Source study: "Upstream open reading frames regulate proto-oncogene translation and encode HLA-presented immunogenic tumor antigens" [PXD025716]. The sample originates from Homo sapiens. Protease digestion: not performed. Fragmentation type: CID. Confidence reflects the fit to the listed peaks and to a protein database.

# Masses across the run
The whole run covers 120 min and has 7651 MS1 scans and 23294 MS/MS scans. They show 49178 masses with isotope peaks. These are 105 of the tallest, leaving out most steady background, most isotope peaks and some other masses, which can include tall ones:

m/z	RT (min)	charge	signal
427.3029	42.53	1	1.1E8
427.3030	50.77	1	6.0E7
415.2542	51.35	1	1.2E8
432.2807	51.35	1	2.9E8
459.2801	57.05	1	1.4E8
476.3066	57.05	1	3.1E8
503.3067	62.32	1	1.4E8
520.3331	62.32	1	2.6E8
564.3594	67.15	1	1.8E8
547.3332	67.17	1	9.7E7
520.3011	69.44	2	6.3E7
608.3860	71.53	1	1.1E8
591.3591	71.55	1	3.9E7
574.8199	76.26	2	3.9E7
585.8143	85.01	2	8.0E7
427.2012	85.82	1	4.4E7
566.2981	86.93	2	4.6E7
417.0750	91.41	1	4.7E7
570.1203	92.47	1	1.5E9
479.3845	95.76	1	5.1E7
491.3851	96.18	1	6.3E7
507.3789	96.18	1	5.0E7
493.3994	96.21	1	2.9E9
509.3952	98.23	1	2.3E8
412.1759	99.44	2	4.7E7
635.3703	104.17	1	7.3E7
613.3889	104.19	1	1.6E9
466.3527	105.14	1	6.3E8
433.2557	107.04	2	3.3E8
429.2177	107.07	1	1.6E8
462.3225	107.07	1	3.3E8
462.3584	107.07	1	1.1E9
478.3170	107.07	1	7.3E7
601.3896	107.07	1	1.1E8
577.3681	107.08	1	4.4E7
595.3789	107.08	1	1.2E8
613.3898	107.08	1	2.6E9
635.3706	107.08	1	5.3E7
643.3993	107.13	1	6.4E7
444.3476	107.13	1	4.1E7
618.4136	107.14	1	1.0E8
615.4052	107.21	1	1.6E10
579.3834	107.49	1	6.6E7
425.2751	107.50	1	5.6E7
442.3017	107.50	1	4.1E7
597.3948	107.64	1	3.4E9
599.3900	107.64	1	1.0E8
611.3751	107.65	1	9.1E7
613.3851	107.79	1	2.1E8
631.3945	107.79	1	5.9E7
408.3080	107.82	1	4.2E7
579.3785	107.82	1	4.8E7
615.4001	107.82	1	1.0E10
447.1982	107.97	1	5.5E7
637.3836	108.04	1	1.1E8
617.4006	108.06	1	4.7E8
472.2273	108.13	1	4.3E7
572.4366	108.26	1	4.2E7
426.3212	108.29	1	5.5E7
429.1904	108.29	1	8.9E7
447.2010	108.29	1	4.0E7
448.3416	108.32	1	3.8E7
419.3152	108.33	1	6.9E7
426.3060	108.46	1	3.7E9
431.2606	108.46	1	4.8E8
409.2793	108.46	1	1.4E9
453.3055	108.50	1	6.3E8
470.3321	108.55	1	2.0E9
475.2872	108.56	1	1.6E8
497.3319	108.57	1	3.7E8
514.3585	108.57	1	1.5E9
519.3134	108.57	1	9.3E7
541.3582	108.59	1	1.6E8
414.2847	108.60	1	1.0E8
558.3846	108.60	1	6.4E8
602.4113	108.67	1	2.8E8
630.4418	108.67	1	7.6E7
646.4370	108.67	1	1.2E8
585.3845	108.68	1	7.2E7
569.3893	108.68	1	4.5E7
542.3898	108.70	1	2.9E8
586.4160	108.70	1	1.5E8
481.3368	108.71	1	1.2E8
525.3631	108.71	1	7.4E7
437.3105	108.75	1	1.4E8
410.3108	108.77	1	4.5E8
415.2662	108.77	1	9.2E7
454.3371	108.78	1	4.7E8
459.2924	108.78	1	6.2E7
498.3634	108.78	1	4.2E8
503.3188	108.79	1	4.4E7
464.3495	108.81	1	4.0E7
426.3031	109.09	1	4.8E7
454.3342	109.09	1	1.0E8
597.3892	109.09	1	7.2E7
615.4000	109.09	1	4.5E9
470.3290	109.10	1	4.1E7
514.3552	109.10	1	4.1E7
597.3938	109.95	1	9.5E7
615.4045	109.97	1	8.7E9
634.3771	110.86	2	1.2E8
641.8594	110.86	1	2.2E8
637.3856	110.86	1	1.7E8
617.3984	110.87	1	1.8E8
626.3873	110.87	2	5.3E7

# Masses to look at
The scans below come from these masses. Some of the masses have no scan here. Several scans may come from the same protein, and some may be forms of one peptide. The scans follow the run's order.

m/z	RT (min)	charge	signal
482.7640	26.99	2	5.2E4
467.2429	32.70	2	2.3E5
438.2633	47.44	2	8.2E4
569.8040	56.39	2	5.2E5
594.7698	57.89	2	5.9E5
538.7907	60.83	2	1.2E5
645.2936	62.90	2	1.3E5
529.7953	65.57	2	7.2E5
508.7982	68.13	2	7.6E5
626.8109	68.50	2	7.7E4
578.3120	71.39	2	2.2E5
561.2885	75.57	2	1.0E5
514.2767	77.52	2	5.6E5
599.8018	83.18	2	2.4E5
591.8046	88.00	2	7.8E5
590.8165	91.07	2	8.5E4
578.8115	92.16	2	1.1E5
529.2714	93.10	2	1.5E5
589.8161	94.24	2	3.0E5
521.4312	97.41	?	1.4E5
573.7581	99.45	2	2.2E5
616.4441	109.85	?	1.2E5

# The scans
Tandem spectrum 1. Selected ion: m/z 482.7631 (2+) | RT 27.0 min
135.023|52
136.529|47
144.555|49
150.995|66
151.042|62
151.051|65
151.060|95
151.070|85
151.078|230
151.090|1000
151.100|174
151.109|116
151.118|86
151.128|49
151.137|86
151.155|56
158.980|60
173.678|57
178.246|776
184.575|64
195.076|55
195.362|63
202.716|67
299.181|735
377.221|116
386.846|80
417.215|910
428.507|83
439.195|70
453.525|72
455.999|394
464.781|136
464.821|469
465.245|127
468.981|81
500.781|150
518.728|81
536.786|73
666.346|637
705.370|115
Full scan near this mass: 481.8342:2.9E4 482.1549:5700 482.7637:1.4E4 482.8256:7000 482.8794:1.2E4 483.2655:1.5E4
Peak assignments: none
Ranked matches: not identified

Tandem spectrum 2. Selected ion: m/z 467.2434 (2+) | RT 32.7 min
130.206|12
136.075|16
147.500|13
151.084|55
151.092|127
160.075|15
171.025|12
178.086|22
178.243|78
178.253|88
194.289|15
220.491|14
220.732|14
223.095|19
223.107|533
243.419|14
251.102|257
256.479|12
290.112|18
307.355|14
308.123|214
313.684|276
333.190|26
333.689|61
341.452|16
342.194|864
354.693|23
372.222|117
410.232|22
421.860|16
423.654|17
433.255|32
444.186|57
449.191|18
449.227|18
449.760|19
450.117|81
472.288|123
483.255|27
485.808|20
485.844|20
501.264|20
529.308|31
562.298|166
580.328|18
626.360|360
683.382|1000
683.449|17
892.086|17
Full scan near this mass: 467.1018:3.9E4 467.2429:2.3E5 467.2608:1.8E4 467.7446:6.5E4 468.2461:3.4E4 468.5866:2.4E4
Peak assignments:
ion	m/z
y4	472.288
y5	529.308
y6	626.360
y6++	313.684
y7	683.382
y7++	342.194
b2	251.102
b3	308.123
y7-H2O++	333.190
b3-H2O	290.112
b5-H2O	444.186
a2	223.107
Y immonium	136.075
Ranked matches: {"SYGPGPSLR": "high, 99%"}
Source protein: Protein PRRC2B (PRRC2B, Q5JSZ5)

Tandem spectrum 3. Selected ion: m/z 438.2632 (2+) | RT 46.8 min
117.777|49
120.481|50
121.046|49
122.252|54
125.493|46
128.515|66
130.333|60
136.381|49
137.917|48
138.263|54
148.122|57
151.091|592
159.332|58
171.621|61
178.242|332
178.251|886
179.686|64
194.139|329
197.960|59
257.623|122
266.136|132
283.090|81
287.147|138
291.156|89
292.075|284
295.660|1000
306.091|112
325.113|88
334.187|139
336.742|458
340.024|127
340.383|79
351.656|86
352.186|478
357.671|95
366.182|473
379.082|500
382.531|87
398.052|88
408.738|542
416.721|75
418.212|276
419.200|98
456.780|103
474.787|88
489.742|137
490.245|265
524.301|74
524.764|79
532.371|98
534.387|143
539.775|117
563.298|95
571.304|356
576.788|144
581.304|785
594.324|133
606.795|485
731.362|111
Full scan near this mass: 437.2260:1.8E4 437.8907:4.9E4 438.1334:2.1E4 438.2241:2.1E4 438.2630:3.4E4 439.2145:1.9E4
Peak assignments: none
Ranked matches: unidentified

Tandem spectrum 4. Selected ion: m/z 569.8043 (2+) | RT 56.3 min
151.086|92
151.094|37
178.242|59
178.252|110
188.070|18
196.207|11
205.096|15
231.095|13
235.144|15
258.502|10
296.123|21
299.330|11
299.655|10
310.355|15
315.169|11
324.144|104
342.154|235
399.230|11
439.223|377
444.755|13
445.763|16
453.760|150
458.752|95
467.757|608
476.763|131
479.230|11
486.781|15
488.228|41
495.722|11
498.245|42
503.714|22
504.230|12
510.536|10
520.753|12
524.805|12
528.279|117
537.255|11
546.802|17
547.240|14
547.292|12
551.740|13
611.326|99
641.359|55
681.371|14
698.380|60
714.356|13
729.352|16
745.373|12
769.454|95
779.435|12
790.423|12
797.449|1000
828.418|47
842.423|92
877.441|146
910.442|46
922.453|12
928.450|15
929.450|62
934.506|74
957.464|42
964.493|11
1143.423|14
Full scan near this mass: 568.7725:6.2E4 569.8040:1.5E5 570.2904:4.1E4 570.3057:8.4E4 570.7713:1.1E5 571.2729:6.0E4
Peak assignments:
ion	m/z
y1	205.096
y2	342.154
y4	498.245
y5	611.326
b3	399.230
b4	528.279
b5	641.359
b6	698.380
b7	797.449
b8	934.506
b8++	467.757
y2-H2O	324.144
y8-H2O	964.493
b7-H2O	779.435
b8-H2O++	458.752
a7	769.454
Ranked matches: {"RELEIGVHW": "high, 99%"}
Source protein: Serine/threonine-protein kinase N3 (PKN3, Q6P5Z2)
Likely interfering peptide: TENDIRVM(+15.99)F (2+, m/z 570.77): b2 231.095, y5 681.371, b6 729.352, b7 828.418, y7 910.442

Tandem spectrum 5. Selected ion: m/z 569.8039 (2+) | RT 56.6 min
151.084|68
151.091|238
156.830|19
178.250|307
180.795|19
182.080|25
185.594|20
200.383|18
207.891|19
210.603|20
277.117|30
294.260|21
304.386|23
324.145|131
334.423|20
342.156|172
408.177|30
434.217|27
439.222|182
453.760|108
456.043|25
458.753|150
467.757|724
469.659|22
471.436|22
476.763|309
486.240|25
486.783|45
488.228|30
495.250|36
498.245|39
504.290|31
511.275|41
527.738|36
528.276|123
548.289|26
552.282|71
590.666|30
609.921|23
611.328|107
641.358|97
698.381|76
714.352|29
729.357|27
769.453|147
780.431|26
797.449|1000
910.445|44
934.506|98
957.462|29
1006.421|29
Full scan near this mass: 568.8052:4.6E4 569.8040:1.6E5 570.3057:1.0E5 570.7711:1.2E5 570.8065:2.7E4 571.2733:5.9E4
Same precursor as scan 4 and at about the same time. Shared peaks include that scan's b5, b6, b7, b8, b8++, y2, y4 and y5.
Peak assignments:
ion	m/z
y2	342.156
y4	498.245
y5	611.328
b4	528.276
b5	641.358
b6	698.381
b7	797.449
b8	934.506
b8++	467.757
y2-H2O	324.145
b8-H2O++	458.753
a7	769.453
Ranked matches: {"RELEIGVHW": "high, 99%"}
Source protein: Serine/threonine-protein kinase N3 (PKN3, Q6P5Z2)

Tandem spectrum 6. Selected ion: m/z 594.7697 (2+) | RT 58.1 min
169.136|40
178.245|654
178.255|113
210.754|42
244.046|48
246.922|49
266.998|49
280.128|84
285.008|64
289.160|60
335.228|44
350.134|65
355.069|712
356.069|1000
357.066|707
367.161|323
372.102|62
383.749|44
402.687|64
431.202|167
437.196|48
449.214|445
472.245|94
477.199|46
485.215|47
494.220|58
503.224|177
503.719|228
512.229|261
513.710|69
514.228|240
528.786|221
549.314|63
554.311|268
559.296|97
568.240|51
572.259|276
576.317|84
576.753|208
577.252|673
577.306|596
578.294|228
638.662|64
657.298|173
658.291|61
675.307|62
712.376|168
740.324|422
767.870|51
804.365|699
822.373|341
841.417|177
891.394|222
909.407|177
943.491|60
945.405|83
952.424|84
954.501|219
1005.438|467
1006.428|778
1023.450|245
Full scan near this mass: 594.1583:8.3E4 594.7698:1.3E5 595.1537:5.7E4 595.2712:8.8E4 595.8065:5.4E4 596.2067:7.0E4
Peak assignments:
ion	m/z
y2	280.128
y3	367.161
y4	514.228
y6	740.324
b3	449.214
b5	675.307
b6	822.373
b7	909.407
b8	1023.450
b8++	512.229
y3-NH3	350.134
b3-H2O	431.202
b5-H2O	657.298
b6-H2O	804.365
b6-H2O++	402.687
b7-H2O	891.394
b8-H2O	1005.438
b8-NH3	1006.428
b8-H2O++	503.224
b8-NH3++	503.719
Ranked matches: {"EYRPEFSNF": "high, 99%"}
Source protein: Protein mono-ADP-ribosyltransferase PARP4 (PARP4, Q9UKK3)
Likely interfering peptide: SM(+15.99)LEYFINR (2+, m/z 594.79): y2 289.160, b4 477.199, y4 549.314, y5 712.376, y6 841.417, y7 954.501

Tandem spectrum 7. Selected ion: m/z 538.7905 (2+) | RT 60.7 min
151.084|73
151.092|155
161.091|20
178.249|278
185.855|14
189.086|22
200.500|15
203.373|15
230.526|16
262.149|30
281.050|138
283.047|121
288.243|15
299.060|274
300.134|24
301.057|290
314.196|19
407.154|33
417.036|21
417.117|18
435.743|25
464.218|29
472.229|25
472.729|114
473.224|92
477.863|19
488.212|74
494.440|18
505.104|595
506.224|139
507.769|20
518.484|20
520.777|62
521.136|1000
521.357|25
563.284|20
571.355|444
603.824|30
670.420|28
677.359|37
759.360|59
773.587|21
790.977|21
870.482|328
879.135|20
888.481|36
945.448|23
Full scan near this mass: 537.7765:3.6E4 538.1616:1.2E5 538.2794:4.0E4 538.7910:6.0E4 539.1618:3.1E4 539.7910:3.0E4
Peak assignments:
ion	m/z
y2	262.149
y5	571.355
y6	670.420
b3	407.154
b4	506.224
b4-H2O	488.212
Ranked matches: {"YENVVPISR": "fairly high, 90%"}
Source protein: Scavenger receptor class F member 1 (SCARF1, Q14162)

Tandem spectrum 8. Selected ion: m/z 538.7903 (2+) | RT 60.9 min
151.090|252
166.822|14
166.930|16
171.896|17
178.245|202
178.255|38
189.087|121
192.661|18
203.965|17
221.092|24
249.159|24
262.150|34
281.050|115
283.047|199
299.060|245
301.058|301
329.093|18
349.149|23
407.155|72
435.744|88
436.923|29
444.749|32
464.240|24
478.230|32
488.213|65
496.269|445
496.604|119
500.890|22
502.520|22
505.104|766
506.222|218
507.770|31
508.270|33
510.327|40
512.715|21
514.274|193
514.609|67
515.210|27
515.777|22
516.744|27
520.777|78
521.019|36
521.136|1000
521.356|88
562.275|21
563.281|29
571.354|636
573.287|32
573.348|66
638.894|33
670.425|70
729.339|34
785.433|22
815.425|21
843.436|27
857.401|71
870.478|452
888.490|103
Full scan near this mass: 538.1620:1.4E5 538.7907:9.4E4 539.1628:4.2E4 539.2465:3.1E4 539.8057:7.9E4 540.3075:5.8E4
The same precursor as scan 7 and at about the same time. Shared peaks include that scan's b3, b4, y2, y5 and y6.
Peak assignments:
ion	m/z
y2	262.150
y5	571.354
y6	670.425
b3	407.155
b4	506.222
b7	815.425
b4-H2O	488.213
a4	478.230
Ranked matches: {"YENVVPISR": "fairly high, 90%"}
Source protein: Scavenger receptor class F member 1 (SCARF1, Q14162)

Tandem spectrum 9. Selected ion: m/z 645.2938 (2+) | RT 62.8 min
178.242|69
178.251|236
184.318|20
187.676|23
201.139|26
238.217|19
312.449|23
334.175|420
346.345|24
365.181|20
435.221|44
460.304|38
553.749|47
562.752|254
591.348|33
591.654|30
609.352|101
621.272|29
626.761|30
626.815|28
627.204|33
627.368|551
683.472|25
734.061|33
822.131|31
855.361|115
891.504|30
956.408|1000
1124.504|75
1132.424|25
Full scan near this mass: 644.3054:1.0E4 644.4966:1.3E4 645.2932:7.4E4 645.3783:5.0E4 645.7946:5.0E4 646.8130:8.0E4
Peak assignments:
ion	m/z
y3	334.175
y4	435.221
b7	855.361
b8	956.408
b10	1124.504
b10++	562.752
b10-H2O++	553.749
Ranked matches: {"RYADDSFTPAF": "fairly high, 90%"}
Source protein: Ras-related protein Rab-3D (RAB3D, O95716) (or a close relative)

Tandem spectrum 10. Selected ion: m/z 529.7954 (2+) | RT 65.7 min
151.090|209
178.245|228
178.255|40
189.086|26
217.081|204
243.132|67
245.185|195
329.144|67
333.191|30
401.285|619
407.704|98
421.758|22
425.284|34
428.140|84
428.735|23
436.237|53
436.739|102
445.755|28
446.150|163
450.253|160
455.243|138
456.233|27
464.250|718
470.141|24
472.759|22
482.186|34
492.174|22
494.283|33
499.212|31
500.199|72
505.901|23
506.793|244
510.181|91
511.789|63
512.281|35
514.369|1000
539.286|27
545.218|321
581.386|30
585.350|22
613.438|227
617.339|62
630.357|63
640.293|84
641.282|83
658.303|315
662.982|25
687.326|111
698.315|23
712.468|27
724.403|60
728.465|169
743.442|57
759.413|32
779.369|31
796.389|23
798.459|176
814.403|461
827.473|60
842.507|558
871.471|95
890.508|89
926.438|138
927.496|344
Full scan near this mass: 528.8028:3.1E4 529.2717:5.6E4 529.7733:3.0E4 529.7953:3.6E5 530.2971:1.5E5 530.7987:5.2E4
Peak assignments:
ion	m/z
y2	245.185
y3	401.285
y4	514.369
y5	613.438
y6	728.465
y7	842.507
y7++	421.758
b2	217.081
b4	446.150
b5	545.218
b6	658.303
b7	814.403
b7++	407.704
b8++	464.250
b4-H2O	428.140
b6-H2O	640.293
b6-NH3	641.282
b7-H2O	796.389
b8-H2O++	455.243
a2	189.086
int(NDV)	329.144
Ranked matches: {"SENDVIRLI": "high, 99%"}
Source protein: Serine/threonine-protein kinase 17B (STK17B, O94768)
Likely interfering peptide: APFLRNVEL (2+, m/z 529.80): b5 585.350, y5 630.357, y6 743.442, b7 798.459, y7 890.508, b8 927.496

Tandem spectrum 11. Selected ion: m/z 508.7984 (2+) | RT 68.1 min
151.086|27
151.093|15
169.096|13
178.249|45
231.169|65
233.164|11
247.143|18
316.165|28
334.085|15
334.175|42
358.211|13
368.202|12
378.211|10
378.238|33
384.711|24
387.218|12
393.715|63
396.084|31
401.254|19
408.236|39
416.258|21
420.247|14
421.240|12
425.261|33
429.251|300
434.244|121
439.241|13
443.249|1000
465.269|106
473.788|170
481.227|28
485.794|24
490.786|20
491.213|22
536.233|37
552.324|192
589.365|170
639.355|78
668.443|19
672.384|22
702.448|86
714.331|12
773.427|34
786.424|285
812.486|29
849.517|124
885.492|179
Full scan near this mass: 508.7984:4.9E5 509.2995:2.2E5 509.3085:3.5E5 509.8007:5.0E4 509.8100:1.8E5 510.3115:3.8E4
Peak assignments:
ion	m/z
y2	231.169
y3	378.238
y4	465.269
b3	368.202
b4	439.241
b5	552.324
b6	639.355
b7	786.424
b7++	393.715
b8	885.492
b8++	443.249
b7-H2O++	384.711
b8-H2O++	434.244
int(FV)	247.143
int(SFV-H2O)	316.165
int(SFV)	334.175
int(PRALSF)	672.384
Ranked matches: {"NPRALSFVL": "high, 99%"}
Source protein: 2'-5'-oligoadenylate synthase 1 (OAS1, P00973)

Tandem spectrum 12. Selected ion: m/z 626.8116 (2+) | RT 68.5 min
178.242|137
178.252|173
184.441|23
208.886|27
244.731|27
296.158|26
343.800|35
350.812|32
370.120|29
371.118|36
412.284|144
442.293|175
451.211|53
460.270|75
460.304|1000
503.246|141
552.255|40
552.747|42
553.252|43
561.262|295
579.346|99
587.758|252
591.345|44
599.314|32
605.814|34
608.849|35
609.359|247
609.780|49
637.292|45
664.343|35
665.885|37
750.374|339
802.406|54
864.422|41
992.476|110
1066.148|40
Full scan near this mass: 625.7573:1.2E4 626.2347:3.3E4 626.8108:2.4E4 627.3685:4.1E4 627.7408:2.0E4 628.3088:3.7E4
Peak assignments:
ion	m/z
y4	503.246
y6	802.406
b3	451.211
b4	637.292
b5	750.374
b6	864.422
b7	992.476
b8++	561.262
b8-H2O++	552.255
b8-NH3++	552.747
b8-NH3++ isotope	553.252
Ranked matches: {"RYMWINQEL": "high, 99%"}
Source protein: Kinesin-like protein KIF7 (KIF7, Q2M1P5)

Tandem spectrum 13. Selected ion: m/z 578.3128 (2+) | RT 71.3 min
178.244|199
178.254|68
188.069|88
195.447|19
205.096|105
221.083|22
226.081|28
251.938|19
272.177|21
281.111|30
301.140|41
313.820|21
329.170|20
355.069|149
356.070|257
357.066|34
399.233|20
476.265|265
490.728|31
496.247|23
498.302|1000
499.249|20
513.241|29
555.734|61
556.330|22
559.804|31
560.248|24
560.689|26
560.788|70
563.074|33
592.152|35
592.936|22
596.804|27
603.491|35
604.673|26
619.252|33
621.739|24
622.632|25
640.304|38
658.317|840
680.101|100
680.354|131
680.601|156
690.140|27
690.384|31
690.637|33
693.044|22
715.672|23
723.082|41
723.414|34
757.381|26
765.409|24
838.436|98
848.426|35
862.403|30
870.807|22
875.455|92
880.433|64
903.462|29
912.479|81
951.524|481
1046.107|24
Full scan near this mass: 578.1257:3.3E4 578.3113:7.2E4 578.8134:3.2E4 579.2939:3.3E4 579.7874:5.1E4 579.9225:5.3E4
Peak assignments:
ion	m/z
y1	205.096
y5	658.317
y6	757.381
b3	399.233
b4	498.302
b6	723.414
b7	838.436
b8	951.524
b8++	476.265
y5-H2O	640.304
Ranked matches: {"RELVPQDLW": "high, 99%"}
Source protein: Integrator complex subunit 10 (INTS10, Q9NVR2)

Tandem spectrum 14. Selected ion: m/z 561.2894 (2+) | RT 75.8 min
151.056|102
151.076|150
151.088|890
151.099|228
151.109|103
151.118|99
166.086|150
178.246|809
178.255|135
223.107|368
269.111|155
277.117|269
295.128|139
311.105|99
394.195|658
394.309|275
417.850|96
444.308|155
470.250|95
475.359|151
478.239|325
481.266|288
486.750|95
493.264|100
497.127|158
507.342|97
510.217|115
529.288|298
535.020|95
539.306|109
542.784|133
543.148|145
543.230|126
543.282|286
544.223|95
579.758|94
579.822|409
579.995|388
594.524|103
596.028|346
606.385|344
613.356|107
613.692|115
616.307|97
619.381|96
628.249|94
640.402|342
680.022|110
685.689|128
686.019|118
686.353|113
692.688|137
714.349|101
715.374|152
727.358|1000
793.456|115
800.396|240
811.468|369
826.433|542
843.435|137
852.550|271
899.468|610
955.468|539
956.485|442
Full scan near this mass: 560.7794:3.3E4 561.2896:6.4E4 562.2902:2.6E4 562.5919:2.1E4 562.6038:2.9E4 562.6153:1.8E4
Peak assignments:
ion	m/z
y1	166.086
y2	223.107
y7	811.468
b2	311.105
b6	800.396
b7	899.468
b8	956.485
y7-H2O	793.456
p-CH4SO++	529.288
Ranked matches: {"M(+15.99)YTKLFVGF": "high, 99%"}
Source protein: Sphingomyelin phosphodiesterase 4 (SMPD4, Q9NXE4)

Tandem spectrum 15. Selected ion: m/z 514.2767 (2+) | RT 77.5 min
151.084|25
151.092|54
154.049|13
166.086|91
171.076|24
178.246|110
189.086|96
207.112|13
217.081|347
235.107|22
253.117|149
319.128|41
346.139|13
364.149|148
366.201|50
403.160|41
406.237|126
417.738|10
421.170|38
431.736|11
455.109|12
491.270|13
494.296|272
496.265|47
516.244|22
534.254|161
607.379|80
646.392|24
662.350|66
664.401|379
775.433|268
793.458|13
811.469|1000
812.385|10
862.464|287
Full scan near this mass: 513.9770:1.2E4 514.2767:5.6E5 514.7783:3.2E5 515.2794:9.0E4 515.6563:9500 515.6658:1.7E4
Peak assignments:
ion	m/z
y1	166.086
y2	253.117
y3	366.201
y4	494.296
y5	607.379
y6	664.401
y7	811.469
y7++	406.237
b2	217.081
b3	364.149
b4	421.170
b5	534.254
b6	662.350
b7	775.433
b8	862.464
b8++	431.736
y2-H2O	235.107
y6-H2O	646.392
y7-H2O	793.458
b3-H2O	346.139
b4-H2O	403.160
b5-H2O	516.244
a2	189.086
Ranked matches: {"SEFGLKISF": "high, 99%"}
Source protein: Cystathionine gamma-lyase (CTH, P32929)

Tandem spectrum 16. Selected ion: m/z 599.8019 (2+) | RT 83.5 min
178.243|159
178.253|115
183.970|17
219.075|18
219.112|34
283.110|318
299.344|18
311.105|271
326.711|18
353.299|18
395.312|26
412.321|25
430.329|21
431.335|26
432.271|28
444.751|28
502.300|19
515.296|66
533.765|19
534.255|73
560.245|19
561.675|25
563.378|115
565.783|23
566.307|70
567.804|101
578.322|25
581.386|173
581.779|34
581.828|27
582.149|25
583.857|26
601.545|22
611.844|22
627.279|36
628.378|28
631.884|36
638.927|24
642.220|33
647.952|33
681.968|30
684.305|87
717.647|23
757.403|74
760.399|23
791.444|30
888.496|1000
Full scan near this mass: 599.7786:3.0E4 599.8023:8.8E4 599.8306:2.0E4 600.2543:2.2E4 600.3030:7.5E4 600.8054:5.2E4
Peak assignments:
ion	m/z
y4	515.296
y5	628.378
y6	791.444
y7	888.496
y7++	444.751
b2	311.105
b5	684.305
b8++	534.255
a2	283.110
p-CH4SO++	567.804
int(PYIFHV)	757.403
Ranked matches: {"M(+15.99)YPYIFHVL": "high, 99%"}
Source protein: Constitutive coactivator of PPAR-gamma-like protein 1 (FAM120A, Q9NZB2)

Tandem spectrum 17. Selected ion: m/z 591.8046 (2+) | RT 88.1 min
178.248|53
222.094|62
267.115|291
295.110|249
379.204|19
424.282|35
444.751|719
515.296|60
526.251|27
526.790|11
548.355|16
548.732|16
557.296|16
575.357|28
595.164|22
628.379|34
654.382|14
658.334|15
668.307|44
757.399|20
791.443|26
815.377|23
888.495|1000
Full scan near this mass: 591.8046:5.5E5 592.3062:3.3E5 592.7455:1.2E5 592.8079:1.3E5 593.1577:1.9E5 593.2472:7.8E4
Against scan 16, the neutral mass is about 15.99 Da lighter. Recurring here: scan 16's y4, y5, y6, y7 and y7++. Moved by the same mass, divided by the ion's charge: scan 16's b2 to 295.110, b5 to 668.307, b8++ to 526.251.
Peak assignments:
ion	m/z
y4	515.296
y5	628.379
y6	791.443
y7	888.495
y7++	444.751
b2	295.110
b5	668.307
b6	815.377
b8++	526.251
a2	267.115
int(PYIFH)	658.334
int(PYIFHV)	757.399
Ranked matches: {"MYPYIFHVL": "high, 99%"}
Source protein: Constitutive coactivator of PPAR-gamma-like protein 1 (FAM120A, Q9NZB2)

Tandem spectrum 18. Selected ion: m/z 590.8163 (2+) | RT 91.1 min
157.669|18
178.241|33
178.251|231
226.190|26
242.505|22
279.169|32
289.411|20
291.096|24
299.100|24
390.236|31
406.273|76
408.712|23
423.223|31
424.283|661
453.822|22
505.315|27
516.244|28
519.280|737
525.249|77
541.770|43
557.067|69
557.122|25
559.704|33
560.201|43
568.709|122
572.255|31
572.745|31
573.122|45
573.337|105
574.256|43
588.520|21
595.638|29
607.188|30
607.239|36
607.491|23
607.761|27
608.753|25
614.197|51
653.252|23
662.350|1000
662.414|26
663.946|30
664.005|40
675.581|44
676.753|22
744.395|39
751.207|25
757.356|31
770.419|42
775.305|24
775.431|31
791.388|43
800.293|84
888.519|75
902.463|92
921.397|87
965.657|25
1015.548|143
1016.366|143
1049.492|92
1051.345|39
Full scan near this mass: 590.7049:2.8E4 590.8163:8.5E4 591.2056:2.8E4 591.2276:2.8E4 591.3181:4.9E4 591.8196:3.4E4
Peak assignments:
ion	m/z
y2	279.169
y6	662.350
y7	791.388
b3	390.236
b4	519.280
b6	744.395
b8	902.463
b9	1015.548
Ranked matches: {"LYLEPQGTLF": "high, 99%"}
Source protein: Serine/threonine-protein kinase N2 (PKN2, Q16513)

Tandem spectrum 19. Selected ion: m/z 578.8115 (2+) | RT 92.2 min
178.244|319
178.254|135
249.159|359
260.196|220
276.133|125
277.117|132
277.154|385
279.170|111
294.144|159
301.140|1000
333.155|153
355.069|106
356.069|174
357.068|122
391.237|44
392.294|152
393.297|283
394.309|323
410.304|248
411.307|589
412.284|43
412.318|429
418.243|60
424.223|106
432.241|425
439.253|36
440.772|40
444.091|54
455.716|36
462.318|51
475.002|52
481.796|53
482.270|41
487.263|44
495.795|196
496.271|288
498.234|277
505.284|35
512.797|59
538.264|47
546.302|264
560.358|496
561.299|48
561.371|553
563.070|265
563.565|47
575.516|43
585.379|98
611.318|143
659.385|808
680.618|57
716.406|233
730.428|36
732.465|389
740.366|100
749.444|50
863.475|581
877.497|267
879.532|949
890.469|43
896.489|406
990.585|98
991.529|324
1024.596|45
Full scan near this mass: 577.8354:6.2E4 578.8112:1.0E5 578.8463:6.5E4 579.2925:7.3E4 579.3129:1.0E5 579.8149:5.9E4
Peak assignments:
ion	m/z
y2	294.144
y4	498.234
y5	611.318
b4	546.302
b5	659.385
b6	716.406
b7	863.475
b7++	432.241
b8	991.529
b8++	496.271
y2-H2O	276.133
y2-NH3	277.117
b8-H2O++	487.263
int(GFQ)	333.155
Ranked matches: {"REFLLGFQF": "high, 99%"}
Source protein: Eukaryotic translation initiation factor 4 gamma 1 (EIF4G1, Q04637)
Likely interfering peptide: IYFPYVLKI (2+, m/z 578.34): y2 260.196, b2 277.154, b3 424.223, y6 732.465, y7 879.532, b7 896.489

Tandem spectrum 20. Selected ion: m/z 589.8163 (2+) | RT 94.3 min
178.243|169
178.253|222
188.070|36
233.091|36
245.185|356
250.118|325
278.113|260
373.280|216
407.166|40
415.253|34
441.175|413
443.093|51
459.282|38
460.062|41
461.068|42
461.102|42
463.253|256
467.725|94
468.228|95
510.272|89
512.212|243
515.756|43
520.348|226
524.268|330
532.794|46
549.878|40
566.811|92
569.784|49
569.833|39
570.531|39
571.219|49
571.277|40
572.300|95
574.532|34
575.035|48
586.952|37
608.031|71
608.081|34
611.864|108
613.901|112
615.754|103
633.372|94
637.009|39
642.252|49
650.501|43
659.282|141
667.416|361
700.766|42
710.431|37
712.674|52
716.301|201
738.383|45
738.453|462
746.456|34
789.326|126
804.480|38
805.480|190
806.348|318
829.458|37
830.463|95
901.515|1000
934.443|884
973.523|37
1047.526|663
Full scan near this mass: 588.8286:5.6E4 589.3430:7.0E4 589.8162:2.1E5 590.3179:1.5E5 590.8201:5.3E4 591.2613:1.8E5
Peak assignments:
ion	m/z
y2	245.185
y3	373.280
y4	520.348
y5	667.416
y6	738.453
y7	901.515
y8++	532.794
b2	278.113
b3	441.175
b4	512.212
b5	659.282
b6	806.348
b7	934.443
b7++	467.725
b8	1047.526
b8++	524.268
b5-NH3	642.252
b6-NH3	789.326
b8-NH3++	515.756
a2	250.118
b7++ isotope	468.228
Ranked matches: {"NYYAFFKLL": "high, 99%"}
Source protein: Transmembrane protein 39B (TMEM39B, Q9GZU3)

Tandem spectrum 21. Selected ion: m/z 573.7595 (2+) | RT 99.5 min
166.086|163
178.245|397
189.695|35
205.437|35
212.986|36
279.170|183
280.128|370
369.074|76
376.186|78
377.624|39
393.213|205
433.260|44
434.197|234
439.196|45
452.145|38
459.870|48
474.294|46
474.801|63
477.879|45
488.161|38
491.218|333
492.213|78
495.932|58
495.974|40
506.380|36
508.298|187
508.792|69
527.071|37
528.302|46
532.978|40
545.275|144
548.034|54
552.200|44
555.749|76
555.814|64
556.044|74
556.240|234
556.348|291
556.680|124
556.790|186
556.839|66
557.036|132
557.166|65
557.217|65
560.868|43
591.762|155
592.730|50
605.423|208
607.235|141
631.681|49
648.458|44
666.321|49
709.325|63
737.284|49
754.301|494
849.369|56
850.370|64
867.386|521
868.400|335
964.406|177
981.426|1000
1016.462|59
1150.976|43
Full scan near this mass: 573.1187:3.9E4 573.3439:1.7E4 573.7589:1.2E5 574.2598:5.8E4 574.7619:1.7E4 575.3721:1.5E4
Peak assignments:
ion	m/z
y1	166.086
y2	280.128
y3	393.213
b5	607.235
b6	754.301
b7	867.386
b8	981.426
y3-NH3	376.186
b7-H2O	849.369
b8-NH3	964.406
Ranked matches: {"QEFSDFLNF": "high, 99%"}
Source protein: Uncharacterized protein C2orf42 (C2orf42, Q9NWW7)

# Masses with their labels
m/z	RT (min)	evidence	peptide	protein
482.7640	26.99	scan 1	unknown	-
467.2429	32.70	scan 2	SYGPGPSLR	PRRC2B
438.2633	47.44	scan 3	unknown	-
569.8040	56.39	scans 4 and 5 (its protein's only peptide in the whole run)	RELEIGVHW	PKN3 (rests on one peptide)
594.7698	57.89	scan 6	EYRPEFSNF	PARP4
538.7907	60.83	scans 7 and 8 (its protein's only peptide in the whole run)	YENVVPISR	SCARF1 (rests on one peptide)
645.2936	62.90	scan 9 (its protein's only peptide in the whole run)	RYADDSFTPAF	RAB3D (or a close relative) (rests on one peptide)
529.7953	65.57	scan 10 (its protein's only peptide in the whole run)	SENDVIRLI	STK17B (rests on one peptide)
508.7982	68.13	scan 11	NPRALSFVL	OAS1
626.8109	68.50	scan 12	RYMWINQEL	KIF7
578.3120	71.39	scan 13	RELVPQDLW	INTS10
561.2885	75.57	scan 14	M(+15.99)YTKLFVGF	SMPD4
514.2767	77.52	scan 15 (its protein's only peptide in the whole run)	SEFGLKISF	CTH (rests on one peptide)
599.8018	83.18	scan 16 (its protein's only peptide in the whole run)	M(+15.99)YPYIFHVL	FAM120A (rests on one peptide)
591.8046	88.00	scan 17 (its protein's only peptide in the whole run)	MYPYIFHVL	FAM120A (rests on one peptide)
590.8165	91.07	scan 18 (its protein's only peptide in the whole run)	LYLEPQGTLF	PKN2 (rests on one peptide)
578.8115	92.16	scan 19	REFLLGFQF	EIF4G1
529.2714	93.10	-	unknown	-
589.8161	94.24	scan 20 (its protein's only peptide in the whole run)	NYYAFFKLL	TMEM39B (rests on one peptide)
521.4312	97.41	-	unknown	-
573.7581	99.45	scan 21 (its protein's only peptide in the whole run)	QEFSDFLNF	C2orf42 (rests on one peptide)
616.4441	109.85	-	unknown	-